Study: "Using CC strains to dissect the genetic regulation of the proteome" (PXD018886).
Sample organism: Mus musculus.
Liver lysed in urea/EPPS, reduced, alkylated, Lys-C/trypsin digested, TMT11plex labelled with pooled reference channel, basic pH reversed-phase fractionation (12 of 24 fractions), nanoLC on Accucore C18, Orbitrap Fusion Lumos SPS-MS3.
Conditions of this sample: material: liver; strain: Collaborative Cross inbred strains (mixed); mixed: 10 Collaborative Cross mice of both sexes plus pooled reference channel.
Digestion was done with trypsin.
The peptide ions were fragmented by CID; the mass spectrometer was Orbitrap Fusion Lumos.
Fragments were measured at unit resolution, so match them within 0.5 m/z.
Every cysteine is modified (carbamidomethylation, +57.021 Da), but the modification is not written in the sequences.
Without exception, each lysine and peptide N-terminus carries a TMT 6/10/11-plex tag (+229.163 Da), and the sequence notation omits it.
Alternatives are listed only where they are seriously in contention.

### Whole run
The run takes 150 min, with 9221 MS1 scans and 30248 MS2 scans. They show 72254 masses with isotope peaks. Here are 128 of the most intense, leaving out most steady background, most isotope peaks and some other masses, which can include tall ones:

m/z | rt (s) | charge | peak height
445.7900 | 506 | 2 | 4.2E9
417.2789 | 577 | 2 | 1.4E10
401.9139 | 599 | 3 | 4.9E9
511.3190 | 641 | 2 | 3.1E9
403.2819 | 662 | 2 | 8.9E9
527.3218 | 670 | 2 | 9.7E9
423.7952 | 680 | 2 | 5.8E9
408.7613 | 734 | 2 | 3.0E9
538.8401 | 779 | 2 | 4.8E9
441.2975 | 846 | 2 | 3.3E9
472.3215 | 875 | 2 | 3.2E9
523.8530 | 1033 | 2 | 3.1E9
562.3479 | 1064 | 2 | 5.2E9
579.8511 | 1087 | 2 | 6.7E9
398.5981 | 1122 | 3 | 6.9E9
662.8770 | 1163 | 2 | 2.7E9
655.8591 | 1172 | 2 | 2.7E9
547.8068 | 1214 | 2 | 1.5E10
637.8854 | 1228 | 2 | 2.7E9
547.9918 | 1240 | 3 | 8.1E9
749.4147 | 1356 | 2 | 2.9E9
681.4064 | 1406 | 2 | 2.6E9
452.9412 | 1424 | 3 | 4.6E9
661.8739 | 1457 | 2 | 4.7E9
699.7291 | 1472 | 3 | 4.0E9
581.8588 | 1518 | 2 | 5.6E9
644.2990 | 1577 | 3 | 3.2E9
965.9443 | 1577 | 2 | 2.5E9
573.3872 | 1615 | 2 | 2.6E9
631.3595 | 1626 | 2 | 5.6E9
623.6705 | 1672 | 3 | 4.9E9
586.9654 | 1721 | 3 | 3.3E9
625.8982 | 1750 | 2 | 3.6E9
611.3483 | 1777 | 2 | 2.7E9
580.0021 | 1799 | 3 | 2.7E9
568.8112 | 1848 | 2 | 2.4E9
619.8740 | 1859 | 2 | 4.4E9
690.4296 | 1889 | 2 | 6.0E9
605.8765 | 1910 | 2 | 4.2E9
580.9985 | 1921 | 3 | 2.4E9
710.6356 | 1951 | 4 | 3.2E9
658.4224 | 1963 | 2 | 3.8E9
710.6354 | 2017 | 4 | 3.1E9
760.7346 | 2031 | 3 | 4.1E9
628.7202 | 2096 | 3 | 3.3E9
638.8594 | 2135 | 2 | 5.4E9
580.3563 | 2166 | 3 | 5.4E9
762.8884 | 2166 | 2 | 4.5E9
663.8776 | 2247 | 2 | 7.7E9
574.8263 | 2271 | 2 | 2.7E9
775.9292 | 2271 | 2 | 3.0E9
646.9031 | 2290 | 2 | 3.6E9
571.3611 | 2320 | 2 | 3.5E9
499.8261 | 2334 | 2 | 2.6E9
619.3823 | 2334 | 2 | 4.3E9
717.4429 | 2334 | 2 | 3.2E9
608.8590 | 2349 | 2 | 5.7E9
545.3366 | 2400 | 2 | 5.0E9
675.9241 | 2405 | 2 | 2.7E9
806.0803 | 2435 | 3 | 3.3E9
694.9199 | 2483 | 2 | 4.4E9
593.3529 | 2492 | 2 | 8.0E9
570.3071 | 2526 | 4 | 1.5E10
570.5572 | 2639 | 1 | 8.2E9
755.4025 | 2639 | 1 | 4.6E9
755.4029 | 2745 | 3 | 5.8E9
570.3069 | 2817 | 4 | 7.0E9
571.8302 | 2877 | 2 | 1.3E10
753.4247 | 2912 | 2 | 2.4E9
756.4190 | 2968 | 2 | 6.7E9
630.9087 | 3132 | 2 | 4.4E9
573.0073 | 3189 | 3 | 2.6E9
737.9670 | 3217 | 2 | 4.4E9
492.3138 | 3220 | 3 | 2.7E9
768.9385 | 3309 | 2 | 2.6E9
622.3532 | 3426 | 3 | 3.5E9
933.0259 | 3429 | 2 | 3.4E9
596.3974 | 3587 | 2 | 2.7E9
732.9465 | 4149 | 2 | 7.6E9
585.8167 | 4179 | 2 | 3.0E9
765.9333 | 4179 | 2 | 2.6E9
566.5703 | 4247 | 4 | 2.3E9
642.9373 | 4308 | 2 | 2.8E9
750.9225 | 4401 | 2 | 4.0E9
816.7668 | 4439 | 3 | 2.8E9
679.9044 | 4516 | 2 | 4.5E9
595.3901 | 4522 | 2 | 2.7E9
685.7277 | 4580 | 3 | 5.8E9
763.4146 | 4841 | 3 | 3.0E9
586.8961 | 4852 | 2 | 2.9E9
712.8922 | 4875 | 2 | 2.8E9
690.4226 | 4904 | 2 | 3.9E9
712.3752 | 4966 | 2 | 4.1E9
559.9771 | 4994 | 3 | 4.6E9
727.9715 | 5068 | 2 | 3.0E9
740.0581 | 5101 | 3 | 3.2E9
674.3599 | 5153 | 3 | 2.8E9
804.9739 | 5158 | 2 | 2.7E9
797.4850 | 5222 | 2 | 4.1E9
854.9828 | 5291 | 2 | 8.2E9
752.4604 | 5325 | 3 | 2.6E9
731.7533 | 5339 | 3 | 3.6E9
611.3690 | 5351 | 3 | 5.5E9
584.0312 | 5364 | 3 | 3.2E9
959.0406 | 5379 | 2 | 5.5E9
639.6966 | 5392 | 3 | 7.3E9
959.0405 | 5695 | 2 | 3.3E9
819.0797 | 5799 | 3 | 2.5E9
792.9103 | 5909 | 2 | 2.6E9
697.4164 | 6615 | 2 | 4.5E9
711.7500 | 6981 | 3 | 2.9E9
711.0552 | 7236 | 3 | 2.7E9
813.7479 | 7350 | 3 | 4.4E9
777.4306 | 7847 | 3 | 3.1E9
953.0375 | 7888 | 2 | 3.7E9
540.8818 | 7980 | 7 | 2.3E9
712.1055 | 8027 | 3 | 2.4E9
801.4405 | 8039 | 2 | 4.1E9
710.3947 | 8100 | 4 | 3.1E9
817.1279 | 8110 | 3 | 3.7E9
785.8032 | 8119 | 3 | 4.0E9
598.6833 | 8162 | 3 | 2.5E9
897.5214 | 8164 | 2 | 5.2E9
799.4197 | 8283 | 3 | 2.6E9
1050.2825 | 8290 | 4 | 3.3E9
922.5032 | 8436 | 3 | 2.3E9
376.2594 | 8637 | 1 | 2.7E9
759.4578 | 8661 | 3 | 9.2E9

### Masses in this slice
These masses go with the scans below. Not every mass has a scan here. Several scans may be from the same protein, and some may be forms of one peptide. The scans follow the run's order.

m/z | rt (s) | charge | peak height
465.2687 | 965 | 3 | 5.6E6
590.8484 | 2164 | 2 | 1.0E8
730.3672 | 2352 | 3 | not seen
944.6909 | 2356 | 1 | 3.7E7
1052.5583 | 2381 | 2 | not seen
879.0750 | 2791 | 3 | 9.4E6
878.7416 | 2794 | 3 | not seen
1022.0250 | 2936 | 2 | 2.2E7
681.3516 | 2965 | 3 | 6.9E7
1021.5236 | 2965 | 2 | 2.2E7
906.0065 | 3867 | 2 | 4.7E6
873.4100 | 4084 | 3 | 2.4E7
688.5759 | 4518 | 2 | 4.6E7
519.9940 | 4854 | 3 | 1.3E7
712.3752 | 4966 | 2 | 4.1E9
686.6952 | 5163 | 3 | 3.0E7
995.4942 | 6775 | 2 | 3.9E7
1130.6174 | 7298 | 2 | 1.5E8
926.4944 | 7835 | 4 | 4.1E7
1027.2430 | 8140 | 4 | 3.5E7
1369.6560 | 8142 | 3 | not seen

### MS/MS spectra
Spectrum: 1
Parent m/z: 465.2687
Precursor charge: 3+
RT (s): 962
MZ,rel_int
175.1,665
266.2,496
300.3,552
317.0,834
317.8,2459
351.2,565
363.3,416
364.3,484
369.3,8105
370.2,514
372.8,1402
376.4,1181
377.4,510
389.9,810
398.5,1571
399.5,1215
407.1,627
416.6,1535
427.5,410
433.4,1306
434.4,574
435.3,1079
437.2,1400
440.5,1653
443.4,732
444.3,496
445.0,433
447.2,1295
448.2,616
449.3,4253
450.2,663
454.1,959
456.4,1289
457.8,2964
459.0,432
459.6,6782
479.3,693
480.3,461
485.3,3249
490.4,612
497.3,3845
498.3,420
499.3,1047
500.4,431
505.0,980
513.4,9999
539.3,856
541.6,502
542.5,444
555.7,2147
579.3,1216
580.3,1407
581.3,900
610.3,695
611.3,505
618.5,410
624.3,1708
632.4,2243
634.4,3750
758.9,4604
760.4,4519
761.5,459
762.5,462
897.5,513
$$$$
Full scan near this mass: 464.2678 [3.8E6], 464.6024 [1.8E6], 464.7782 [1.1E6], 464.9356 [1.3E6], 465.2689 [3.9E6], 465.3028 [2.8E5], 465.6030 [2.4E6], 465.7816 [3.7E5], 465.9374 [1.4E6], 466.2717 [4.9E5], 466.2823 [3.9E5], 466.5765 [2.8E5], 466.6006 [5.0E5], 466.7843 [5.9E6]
Interpretation: AALFQHQPPR [99%]
Interpreted peaks: 175.1: y1 | 317.8: y5^2+ | 351.2: y3-18 | 369.3: y3 | 370.2: y3 isotope | 440.5: b6-18^2+ | 449.3: b6^2+ | 459.6: parent-18^3+ | 479.3: y4-18 | 485.3: b3 | 497.3: y4 | 498.3: y4 isotope | 513.4: b7^2+ | 610.3: b9^2+ | 632.4: b4 | 634.4: y5 | 760.4: b5 | 761.5: b5 isotope | 762.5: y6 | 897.5: b6

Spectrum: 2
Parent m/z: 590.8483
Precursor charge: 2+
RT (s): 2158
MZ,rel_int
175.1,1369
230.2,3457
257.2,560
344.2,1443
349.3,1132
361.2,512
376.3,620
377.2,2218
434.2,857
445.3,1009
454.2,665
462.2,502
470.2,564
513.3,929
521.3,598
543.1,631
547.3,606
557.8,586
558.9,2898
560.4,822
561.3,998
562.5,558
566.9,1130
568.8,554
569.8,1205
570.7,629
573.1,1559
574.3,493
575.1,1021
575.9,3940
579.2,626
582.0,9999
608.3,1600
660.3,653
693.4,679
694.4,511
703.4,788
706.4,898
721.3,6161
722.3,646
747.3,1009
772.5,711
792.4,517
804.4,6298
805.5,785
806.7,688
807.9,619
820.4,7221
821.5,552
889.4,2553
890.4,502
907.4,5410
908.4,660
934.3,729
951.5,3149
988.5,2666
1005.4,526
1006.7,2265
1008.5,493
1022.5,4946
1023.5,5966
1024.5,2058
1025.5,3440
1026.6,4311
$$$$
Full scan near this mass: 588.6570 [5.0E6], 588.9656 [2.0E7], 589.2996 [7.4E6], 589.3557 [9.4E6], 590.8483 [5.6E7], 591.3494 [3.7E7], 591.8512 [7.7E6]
Interpretation: FGSSLVSVR [99%]
Interpreted peaks: 175.1: y1 | 344.2: y3-17 | 349.3: a1 | 361.2: y3 | 377.2: b1 | 434.2: b2 | 521.3: b3 | 582.0: parent-18^2+ | 608.3: b4 | 660.3: y6 | 693.4: a5 | 703.4: b5-18 | 721.3: b5 | 722.3: b5 isotope | 747.3: y7 | 792.4: a6 | 804.4: y8 | 805.5: y8 isotope | 820.4: b6 | 821.5: b6 isotope | 907.4: b7 | 908.4: b7 isotope | 988.5: b8-18

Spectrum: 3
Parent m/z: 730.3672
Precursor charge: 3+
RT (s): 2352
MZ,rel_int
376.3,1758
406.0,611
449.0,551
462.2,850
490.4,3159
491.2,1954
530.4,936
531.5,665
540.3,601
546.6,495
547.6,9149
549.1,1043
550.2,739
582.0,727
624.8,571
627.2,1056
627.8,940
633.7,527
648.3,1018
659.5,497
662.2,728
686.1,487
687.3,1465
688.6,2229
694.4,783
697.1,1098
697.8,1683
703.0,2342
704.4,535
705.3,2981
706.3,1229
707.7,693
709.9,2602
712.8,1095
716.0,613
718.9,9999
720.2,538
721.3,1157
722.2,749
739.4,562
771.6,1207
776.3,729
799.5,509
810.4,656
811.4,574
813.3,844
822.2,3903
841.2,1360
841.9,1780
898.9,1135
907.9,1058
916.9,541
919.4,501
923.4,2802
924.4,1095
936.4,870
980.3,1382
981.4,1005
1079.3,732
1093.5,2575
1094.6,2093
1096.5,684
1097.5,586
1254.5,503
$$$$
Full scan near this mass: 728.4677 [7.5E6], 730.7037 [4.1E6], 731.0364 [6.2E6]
Interpretation: YGAAM(ox)ALGICCAGTGNK [99%]
Interpreted peaks: 376.3: y1 | 490.4: y2 | 547.6: b9^2+ | 549.1: y8^2+ | 624.8: y10-18^2+ | 627.2: b10^2+ | 633.7: y10^2+ | 648.3: y4 | 687.3: y5-18 | 705.3: y5 | 706.3: y5 isotope | 721.3: b5-18 | 739.4: b5 | 771.6: b13^2+ | 776.3: y6 | 799.5: y13^2+ | 810.4: b6 | 822.2: b14^2+ | 898.9: y16^2+ | 907.9: b16^2+ | 919.4: y7-17 | 923.4: b7 | 924.4: b7 isotope | 936.4: y7 | 980.3: b8 | 981.4: b8 isotope | 1093.5: b9 | 1094.6: b9 isotope | 1096.5: y8 | 1097.5: y8 isotope

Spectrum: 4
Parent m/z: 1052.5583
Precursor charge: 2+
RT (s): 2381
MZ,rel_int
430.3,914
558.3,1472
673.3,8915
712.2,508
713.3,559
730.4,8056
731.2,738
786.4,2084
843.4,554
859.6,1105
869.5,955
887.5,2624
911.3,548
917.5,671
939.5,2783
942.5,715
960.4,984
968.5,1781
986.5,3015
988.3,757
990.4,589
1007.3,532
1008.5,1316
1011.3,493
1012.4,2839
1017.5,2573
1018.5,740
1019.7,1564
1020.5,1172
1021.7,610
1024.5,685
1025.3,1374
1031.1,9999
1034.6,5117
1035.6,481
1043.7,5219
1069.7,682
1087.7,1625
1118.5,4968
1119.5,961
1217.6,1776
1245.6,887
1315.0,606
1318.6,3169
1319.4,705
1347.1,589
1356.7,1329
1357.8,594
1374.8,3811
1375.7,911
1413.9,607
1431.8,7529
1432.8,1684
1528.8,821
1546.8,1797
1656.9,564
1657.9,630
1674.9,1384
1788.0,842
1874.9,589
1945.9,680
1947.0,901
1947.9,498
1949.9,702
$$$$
Interpretation: SIQDLTVTGTEPGQVSSR [99%]
Interpreted peaks: 430.3: b2 | 558.3: b3 | 673.3: b4 | 712.2: y7-18 | 713.3: y7-17 | 730.4: y7 | 731.2: y7 isotope | 786.4: b5 | 859.6: y8 or a6 | 869.5: b6-18 | 887.5: b6 | 942.5: y9-18 | 960.4: y9 | 968.5: b7-18 | 986.5: b7 | 1017.5: y10 | 1018.5: y10 isotope | 1043.7: parent-18^2+ | 1069.7: b8-18 | 1087.7: b8 | 1118.5: y11 | 1119.5: y11 isotope | 1217.6: y12 | 1245.6: b10 | 1318.6: y13 | 1356.7: b11-18 | 1374.8: b11 | 1375.7: b11 isotope | 1413.9: y14-18 | 1431.8: y14 | 1432.8: y14 isotope | 1528.8: b13 | 1546.8: y15 | 1656.9: b14 | 1657.9: y16-17 | 1674.9: y16 | 1788.0: y17

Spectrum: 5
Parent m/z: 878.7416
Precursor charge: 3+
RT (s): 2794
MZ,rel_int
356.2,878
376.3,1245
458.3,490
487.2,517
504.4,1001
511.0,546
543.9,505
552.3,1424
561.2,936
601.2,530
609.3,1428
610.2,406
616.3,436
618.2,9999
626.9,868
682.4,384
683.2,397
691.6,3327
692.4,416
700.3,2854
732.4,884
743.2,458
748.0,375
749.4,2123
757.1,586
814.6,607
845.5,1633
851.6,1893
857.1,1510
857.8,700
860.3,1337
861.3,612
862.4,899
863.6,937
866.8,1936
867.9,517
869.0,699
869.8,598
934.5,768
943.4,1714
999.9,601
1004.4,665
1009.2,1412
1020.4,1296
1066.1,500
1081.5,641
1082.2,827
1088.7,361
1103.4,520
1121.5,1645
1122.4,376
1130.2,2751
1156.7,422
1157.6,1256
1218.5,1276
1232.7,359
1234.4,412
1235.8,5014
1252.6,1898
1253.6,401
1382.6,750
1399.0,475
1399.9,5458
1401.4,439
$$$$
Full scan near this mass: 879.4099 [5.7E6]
Interpretation: NNPSTNYTMM(ox)PEEMMNQK [98%]
Interpreted peaks: 376.3: y1 | 458.3: b2 | 504.4: y2 | 618.2: y3 | 626.9: b9^2+ | 691.6: b10-18^2+ or y9^2+ | 700.3: b10^2+ | 732.4: y4-17 | 743.2: b5 | 749.4: y4 | 862.4: y5-18 | 869.0: b13-18^2+ | 934.5: b14-18^2+ | 943.4: b14^2+ | 999.9: b15-18^2+ | 1009.2: b15^2+ or y6 | 1020.4: b7 | 1066.1: b16^2+ | 1130.2: b17^2+ | 1218.5: y8-17 | 1235.8: y8 | 1252.6: b9 | 1253.6: b9 isotope | 1382.6: y9 | 1399.9: b10

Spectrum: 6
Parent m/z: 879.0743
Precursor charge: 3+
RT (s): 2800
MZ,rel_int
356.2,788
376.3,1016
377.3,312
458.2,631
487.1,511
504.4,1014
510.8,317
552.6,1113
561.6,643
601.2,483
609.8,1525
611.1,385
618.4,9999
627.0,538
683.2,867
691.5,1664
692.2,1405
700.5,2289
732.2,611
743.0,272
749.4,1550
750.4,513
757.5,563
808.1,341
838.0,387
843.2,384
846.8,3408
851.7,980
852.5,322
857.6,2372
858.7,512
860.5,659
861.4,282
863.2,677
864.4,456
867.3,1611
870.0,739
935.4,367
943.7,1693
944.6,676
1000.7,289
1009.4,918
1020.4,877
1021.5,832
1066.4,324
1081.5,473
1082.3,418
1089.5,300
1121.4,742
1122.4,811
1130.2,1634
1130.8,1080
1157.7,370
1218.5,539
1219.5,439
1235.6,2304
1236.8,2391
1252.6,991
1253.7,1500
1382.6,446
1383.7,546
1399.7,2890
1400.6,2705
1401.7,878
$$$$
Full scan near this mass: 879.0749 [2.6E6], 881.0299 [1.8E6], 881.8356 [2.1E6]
Interpretation: NNPSTNYTMM(ox)PEEMMNQK at M+1 [85%]; something unlisted [15%]
Interpreted peaks: 376.3: y1 | 377.3: y1 isotope | 458.2: b2 | 504.4: y2 | 618.4: y3 | 627.0: b9^2+ | 692.2: y9^2+ | 700.5: b10^2+ | 749.4: y4 | 750.4: y4 isotope | 757.5: y10^2+ | 857.6: b6 | 858.7: b6 isotope | 943.7: b14^2+ | 1009.4: y6 or b15^2+ | 1020.4: b7 | 1130.2: b17^2+ | 1235.6: y8 | 1252.6: b9 | 1382.6: y9 | 1399.7: b10 | 1400.6: b10 isotope

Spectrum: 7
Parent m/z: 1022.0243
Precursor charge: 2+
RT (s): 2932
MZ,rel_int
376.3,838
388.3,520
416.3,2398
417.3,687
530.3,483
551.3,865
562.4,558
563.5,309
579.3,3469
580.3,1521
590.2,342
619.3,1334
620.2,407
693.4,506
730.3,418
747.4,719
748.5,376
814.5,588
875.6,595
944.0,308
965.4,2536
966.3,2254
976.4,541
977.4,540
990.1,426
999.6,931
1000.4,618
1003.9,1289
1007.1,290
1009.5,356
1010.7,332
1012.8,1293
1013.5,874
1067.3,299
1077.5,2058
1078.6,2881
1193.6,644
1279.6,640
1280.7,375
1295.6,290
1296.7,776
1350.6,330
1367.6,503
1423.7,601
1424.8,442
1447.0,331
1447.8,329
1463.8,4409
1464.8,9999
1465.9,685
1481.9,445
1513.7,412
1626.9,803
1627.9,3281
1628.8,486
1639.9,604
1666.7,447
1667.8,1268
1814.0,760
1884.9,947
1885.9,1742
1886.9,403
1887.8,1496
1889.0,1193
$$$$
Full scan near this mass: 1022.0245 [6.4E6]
Interpretation: WYPSSDTTQQGWK at M+1 [85%]; WYPSSDTTQ(deam)QGWK [10%]
The 1 Da shift has two readings: isotope or deamidation.
Interpreted peaks (first sequence): 376.3: y1 | 388.3: a1 | 416.3: b1 | 417.3: b1 isotope | 551.3: a2 | 562.4: y2 | 579.3: b2 | 580.3: b2 isotope | 619.3: y3 | 620.2: y3 isotope | 730.3: y4-17 | 747.4: y4 | 748.5: y4 isotope | 875.6: y5 | 965.4: b6 | 976.4: y6 | 1012.8: parent-18^2+ | 1013.5: parent-17^2+ | 1077.5: y7 | 1279.6: y9 | 1280.7: y9 isotope | 1295.6: b9 | 1423.7: b10 | 1424.8: b10 isotope | 1463.8: y11 | 1626.9: y12 | 1666.7: b12

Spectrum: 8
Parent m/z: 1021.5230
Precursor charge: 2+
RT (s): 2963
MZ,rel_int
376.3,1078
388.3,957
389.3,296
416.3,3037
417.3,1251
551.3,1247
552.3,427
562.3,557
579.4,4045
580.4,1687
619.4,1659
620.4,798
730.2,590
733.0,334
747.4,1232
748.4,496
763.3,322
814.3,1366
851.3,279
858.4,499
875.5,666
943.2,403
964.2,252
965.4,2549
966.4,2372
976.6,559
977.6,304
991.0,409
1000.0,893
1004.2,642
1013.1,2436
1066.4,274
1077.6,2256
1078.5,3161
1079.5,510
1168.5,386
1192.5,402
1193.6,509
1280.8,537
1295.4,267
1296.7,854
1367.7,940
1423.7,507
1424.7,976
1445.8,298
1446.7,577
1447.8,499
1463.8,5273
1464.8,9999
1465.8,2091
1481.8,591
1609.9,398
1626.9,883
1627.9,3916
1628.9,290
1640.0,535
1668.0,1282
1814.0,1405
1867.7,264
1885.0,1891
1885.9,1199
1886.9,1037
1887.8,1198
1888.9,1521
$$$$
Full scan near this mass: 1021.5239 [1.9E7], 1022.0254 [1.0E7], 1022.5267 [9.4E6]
Interpretation: WYPSSDTTQQGWK [99%]
Interpreted peaks: 376.3: y1 | 388.3: a1 | 416.3: b1 | 551.3: a2 | 579.4: b2 | 580.4: b2 isotope | 619.4: y3 | 620.4: y3 isotope | 747.4: y4 | 748.4: y4 isotope | 763.3: b4 | 814.3: y12^2+ | 858.4: y5-17 | 875.5: y5 | 965.4: b6 | 976.6: y6 | 977.6: y6 isotope | 1066.4: b7 | 1077.6: y7 | 1192.5: y8 | 1423.7: b10 | 1445.8: y11-18 | 1446.7: y11-17 | 1447.8: y11-17 isotope | 1463.8: y11 | 1609.9: y12-17 | 1626.9: y12

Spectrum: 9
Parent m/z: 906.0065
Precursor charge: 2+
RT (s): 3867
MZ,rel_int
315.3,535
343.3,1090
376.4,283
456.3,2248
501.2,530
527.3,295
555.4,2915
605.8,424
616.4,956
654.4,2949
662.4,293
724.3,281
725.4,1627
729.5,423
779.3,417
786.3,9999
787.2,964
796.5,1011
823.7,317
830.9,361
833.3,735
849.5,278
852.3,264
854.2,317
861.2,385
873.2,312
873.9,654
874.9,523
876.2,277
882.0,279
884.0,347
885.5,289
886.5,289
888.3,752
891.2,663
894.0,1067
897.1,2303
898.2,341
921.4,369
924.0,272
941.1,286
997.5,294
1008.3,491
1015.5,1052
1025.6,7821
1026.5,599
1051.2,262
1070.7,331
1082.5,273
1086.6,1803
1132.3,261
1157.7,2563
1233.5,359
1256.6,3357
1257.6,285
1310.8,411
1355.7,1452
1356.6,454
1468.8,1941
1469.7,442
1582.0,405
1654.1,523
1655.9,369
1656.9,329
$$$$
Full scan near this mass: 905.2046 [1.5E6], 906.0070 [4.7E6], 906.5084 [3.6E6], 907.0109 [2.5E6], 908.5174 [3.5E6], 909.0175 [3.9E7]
Interpretation: ILVVAANDGPMPQTR [99%]
Interpreted peaks: 315.3: a1 | 343.3: b1 | 456.3: b2 | 501.2: y4 | 527.3: a3 | 555.4: b3 | 654.4: b4 | 725.4: b5 | 729.5: y6 | 786.3: y7 | 787.2: y7 isotope | 796.5: b6 | 897.1: parent-18^2+ | 997.5: y9-18 | 1015.5: y9 | 1025.6: b8 | 1026.5: b8 isotope | 1082.5: b9 | 1086.6: y10 | 1157.7: y11 | 1256.6: y12 | 1257.6: y12 isotope | 1310.8: b11 | 1355.7: y13 | 1356.6: y13 isotope | 1468.8: y14 | 1469.7: y14 isotope

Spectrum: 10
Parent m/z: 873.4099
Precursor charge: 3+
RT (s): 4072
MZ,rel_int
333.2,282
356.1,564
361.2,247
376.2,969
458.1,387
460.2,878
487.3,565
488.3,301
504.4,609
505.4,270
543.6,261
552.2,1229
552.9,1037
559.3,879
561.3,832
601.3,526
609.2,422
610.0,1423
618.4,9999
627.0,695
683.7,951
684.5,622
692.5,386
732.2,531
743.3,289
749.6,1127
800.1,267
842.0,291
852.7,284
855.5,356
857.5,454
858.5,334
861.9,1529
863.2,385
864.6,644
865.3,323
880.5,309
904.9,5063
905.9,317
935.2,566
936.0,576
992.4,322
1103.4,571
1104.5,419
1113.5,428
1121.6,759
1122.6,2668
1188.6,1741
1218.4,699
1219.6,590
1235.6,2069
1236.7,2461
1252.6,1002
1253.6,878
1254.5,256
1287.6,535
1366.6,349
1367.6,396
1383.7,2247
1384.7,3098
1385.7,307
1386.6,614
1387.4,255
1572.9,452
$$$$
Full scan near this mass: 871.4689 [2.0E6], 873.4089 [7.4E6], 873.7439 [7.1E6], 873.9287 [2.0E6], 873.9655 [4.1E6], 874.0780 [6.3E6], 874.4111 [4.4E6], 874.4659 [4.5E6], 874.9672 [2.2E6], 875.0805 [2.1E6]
Compared with scan 5, the neutral mass is about 16.00 Da lighter. The peaks in common include scan 5's b2, b5, b9, b9^2+, y1, y2, y3 and y8. Moved by the same mass, divided by the ion's charge: scan 5's b10 to 1383.7, b10^2+ to 692.5, y9 to 1366.6.
Interpretation: NNPSTNYTMMPEEMMNQK [99%]
Interpreted peaks: 376.2: y1 | 458.1: b2 | 487.3: y2-17 | 504.4: y2 | 601.3: y3-17 | 618.4: y3 | 627.0: b9^2+ | 683.7: y9^2+ or b10-18^2+ | 692.5: b10^2+ | 743.3: b5 | 749.6: y10^2+ or y4 | 800.1: y11^2+ | 857.5: b6 | 880.5: y5 | 1235.6: y8 | 1252.6: b9 | 1253.6: b9 isotope | 1366.6: y9 | 1383.7: b10

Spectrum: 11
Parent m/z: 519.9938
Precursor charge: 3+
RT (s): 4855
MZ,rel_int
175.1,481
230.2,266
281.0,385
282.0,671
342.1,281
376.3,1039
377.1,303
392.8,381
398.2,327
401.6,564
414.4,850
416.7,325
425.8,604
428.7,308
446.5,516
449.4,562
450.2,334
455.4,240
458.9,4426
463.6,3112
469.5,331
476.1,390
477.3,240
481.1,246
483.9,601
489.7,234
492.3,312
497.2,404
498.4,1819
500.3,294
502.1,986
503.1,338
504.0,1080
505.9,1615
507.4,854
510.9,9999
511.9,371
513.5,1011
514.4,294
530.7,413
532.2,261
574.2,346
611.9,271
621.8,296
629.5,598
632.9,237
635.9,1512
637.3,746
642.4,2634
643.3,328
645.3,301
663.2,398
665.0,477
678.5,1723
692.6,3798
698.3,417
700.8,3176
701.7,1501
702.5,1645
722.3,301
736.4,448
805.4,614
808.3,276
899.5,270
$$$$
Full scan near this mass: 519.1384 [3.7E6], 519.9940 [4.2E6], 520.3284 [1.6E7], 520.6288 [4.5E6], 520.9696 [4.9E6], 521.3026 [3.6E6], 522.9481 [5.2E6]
Interpretation: ALVEYVRPLLR [99%]
Interpreted peaks: 175.1: y1 | 414.4: b2 | 458.9: y7^2+ | 498.4: y4 | 513.5: b3 | 514.4: b3 isotope | 629.5: y10^2+ | 635.9: b9^2+ | 642.4: b4 | 643.3: b4 isotope | 692.6: b10^2+

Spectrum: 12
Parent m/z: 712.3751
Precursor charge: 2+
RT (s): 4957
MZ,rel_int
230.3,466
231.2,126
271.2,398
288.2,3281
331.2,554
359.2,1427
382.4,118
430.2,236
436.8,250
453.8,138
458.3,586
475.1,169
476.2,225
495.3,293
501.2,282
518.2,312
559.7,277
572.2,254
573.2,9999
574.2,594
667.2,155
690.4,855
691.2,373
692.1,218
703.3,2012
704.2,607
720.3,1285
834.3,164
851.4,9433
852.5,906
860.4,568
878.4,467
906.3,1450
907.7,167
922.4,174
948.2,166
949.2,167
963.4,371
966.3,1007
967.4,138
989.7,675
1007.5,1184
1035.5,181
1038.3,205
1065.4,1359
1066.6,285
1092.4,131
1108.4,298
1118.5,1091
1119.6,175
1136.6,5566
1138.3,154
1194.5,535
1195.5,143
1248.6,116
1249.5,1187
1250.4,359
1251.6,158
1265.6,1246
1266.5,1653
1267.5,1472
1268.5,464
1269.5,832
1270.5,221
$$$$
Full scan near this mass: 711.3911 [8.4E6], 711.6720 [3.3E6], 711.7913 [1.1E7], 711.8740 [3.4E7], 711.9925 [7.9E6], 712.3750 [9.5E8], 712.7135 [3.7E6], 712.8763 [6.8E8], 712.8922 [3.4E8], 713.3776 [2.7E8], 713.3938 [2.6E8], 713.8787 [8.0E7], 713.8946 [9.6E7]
Interpretation: EVDFWTELR [99%]
Interpreted peaks: 271.2: y2-17 | 288.2: y2 | 331.2: a1 | 359.2: b1 | 430.2: a2 | 458.3: b2 | 501.2: y4-17 | 518.2: y4 | 573.2: b3 | 574.2: b3 isotope | 703.3: parent-18^2+ | 720.3: b4 | 851.4: y6 | 852.5: y6 isotope | 878.4: a5 | 906.3: b5 | 966.3: y7 | 967.4: y7 isotope | 1007.5: b6 | 1065.4: y8 | 1108.4: a7 | 1118.5: b7-18 | 1119.6: b7-18 isotope | 1136.6: b7 | 1249.5: b8 | 1250.4: b8 isotope

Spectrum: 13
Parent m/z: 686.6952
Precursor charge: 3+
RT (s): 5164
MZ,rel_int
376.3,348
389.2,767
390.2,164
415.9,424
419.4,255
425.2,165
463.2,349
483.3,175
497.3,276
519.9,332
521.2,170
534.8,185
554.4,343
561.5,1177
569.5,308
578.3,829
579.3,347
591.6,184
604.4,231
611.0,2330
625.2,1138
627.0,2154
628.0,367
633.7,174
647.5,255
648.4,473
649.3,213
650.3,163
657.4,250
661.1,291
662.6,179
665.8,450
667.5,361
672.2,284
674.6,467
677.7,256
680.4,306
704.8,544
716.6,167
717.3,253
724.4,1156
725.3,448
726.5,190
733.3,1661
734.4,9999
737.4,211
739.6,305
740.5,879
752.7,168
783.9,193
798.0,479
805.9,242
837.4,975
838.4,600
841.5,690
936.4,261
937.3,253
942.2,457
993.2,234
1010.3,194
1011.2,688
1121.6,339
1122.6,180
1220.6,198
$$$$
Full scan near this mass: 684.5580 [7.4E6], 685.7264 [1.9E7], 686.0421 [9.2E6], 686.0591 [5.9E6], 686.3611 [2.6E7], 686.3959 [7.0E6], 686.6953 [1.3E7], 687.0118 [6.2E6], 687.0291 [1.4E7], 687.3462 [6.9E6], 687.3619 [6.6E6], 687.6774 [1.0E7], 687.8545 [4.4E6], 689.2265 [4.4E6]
Interpretation: MQDEPYQVLVAELHR at M+1 [99%]
Interpreted peaks: 419.4: y7^2+ | 554.4: y4 | 561.5: b7^2+ | 604.4: b3 | 611.0: b8^2+ | 625.2: y5 | 667.5: b9^2+ | 724.4: y6 | 725.3: y6 isotope | 733.3: b4 | 837.4: y7 | 838.4: y7 isotope | 936.4: y8 | 1121.6: b7 | 1122.6: b7 isotope | 1220.6: b8

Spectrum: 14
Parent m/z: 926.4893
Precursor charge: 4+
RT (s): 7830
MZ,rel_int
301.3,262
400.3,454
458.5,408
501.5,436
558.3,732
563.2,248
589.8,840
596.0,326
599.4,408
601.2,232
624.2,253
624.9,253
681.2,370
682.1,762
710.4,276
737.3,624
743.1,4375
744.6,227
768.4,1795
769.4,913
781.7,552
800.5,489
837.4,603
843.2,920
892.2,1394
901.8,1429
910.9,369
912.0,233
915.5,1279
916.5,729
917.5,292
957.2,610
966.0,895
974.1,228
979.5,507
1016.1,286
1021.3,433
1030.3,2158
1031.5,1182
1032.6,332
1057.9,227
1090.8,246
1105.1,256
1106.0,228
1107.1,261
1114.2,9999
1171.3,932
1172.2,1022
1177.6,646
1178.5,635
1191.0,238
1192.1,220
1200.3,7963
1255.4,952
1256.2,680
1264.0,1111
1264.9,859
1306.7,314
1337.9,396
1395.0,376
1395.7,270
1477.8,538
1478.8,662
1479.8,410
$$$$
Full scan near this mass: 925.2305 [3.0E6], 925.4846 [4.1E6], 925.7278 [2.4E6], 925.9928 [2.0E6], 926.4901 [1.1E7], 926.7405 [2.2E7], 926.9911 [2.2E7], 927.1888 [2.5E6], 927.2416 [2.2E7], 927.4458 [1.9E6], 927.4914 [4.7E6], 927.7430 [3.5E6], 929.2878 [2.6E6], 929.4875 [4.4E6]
Interpretation: AVTGPLFDFQGDPAQQGGTLILGPGNNIHFVHR [99%]
Interpreted peaks: 301.3: b1 | 400.3: b2 | 624.2: y11^2+ | 743.1: y21^3+ | 768.4: b6 | 769.4: b6 isotope | 843.2: y24^3+ | 892.2: y25^3+ or y17-18^2+ | 901.8: y17^2+ | 915.5: b7 | 916.5: b7 isotope | 966.0: y18^2+ | 1030.3: b8 | 1031.5: b8 isotope | 1171.3: y22^2+ | 1172.2: b21^2+ | 1177.6: b9 | 1264.0: y24^2+ | 1477.8: b12

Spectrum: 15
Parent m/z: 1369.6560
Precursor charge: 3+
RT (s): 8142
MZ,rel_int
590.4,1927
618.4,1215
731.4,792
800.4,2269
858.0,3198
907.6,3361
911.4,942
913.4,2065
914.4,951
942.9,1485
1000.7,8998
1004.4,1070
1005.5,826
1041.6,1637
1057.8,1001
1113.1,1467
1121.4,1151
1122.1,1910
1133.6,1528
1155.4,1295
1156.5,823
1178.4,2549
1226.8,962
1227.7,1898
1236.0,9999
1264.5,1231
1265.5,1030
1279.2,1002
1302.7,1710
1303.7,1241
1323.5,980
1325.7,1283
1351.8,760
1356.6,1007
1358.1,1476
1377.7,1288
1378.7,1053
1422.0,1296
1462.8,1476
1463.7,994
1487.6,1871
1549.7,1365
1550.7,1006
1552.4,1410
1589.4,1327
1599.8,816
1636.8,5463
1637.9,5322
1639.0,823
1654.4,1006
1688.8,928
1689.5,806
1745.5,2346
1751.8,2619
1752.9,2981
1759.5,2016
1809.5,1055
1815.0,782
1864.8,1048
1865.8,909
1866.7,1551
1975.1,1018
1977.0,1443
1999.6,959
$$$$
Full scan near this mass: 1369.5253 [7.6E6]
Interpretation: ACEPIIQNFCHDVADN(deam)QIDSGDLMECLIQNK [70%]; ACEPIIQNFCHDVADNQ(deam)IDSGDLMECLIQNK [15%]
The doubt is over which residue is modified.
Interpreted peaks (first sequence): 618.4: y3 | 731.4: y4 | 800.4: b5 | 858.0: b12^2+ | 907.6: b13^2+ | 913.4: b6 | 914.4: b6 isotope | 942.9: b14^2+ | 1000.7: b15^2+ | 1004.4: y6 | 1005.5: y6 isotope | 1041.6: b7 | 1057.8: b16^2+ | 1113.1: b17-18^2+ | 1122.1: b17^2+ | 1133.6: y7 | 1236.0: b19^2+ | 1264.5: y8 | 1265.5: y8 isotope | 1302.7: b9 | 1303.7: b9 isotope | 1323.5: y21^2+ | 1356.6: b22-18^2+ | 1377.7: y9 | 1378.7: y9 isotope | 1422.0: b23^2+ | 1462.8: b10 | 1463.7: b10 isotope | 1487.6: b24^2+ | 1549.7: y11 | 1550.7: y11 isotope | 1552.4: b25^2+ | 1599.8: b11 | 1636.8: y12 | 1637.9: y12 isotope | 1654.4: y26^2+ | 1688.8: b27^2+ | 1745.5: b28^2+ | 1751.8: y13 | 1752.9: y13 isotope | 1759.5: y28^2+ | 1809.5: b29^2+ | 1815.0: y29-18^2+ | 1864.8: y14 | 1865.8: y14 isotope | 1866.7: b30^2+

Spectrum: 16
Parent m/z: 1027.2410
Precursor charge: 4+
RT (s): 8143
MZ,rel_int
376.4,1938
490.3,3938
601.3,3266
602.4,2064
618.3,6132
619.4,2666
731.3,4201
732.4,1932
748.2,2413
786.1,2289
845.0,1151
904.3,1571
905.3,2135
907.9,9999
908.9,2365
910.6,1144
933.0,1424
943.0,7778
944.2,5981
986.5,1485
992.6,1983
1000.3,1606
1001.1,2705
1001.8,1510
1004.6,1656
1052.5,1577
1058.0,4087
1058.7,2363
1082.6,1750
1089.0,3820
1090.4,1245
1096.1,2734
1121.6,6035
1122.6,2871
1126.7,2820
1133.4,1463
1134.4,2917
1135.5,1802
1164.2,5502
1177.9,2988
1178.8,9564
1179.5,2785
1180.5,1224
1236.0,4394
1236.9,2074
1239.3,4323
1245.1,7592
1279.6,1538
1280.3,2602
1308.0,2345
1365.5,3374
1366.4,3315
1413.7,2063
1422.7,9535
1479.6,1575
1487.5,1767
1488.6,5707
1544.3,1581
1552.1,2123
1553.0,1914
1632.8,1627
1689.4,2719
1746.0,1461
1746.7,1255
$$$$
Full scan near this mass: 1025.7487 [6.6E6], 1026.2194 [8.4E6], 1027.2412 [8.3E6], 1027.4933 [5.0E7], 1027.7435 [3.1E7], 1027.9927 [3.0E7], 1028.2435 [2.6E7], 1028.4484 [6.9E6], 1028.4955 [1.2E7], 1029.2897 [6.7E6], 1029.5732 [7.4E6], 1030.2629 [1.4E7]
Interpretation: ACEPIIQNFCHDVADNQIDSGDLMECLIQNK [99%]
Interpreted peaks: 376.4: y1 | 490.3: y2 | 618.3: y3 | 619.4: y3 isotope | 731.3: y4 | 732.4: y4 isotope | 907.9: b13^2+ | 933.0: y14^2+ | 943.0: b14^2+ | 986.5: y6-18 | 1000.3: b15^2+ | 1004.6: y6 | 1058.0: b16^2+ | 1121.6: b17^2+ | 1133.4: y7 | 1177.9: b18^2+ | 1236.0: b19^2+ | 1308.0: b21^2+ | 1365.5: b22^2+ | 1487.5: b24^2+ | 1552.1: b25^2+

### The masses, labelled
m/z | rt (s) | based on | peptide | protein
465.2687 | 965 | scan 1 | AALFQHQPPR | Phkg2
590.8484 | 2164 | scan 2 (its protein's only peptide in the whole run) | FGSSLVSVR | Gpld1 (rests on one peptide)
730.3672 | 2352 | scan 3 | YGAAM(ox)ALGICCAGTGNK | Psmd1
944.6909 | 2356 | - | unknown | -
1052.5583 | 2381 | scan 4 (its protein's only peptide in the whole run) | SIQDLTVTGTEPGQVSSR | Map3k7 (rests on one peptide)
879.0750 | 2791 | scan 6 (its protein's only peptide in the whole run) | NNPSTNYTMM(ox)PEEMMNQK at M+1 | Sult1e1 (rests on one peptide)
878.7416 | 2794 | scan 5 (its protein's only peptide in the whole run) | NNPSTNYTMM(ox)PEEMMNQK | Sult1e1 (rests on one peptide)
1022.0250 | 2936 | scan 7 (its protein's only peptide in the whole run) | WYPSSDTTQQGWK at M+1 | Rbpms2 (rests on one peptide)
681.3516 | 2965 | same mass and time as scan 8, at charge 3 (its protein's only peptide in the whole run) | WYPSSDTTQQGWK | Rbpms2 (rests on one peptide)
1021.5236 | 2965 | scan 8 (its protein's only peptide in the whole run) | WYPSSDTTQQGWK | Rbpms2 (rests on one peptide)
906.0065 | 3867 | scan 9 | ILVVAANDGPMPQTR | Tufm
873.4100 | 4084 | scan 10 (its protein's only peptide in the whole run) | NNPSTNYTMMPEEMMNQK | Sult1e1 (rests on one peptide)
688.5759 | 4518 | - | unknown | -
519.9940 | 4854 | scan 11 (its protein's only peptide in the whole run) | ALVEYVRPLLR | Exoc3l2 (rests on one peptide)
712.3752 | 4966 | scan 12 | EVDFWTELR | Ces1
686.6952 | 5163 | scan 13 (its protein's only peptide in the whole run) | MQDEPYQVLVAELHR at M+1 | Exoc3l2 (rests on one peptide)
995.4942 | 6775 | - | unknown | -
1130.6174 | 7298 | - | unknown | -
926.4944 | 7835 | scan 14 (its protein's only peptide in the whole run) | AVTGPLFDFQGDPAQQGGTLILGPGNNIHFVHR | Prxl2c (rests on one peptide)
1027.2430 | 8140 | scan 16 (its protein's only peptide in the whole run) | ACEPIIQNFCHDVADNQIDSGDLMECLIQNK | Glg1 (rests on one peptide)
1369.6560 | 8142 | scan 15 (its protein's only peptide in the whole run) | ACEPIIQNFCHDVADN(deam)QIDSGDLMECLIQNK (site uncertain) | Glg1 (rests on one peptide)

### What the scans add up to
- Scans 11 and 13: 2 peptides of Exocyst complex component 3-like 2 (Exoc3l2, D3YUP5). These scans cover residues 594-608 and 610-620 of its 789 residues.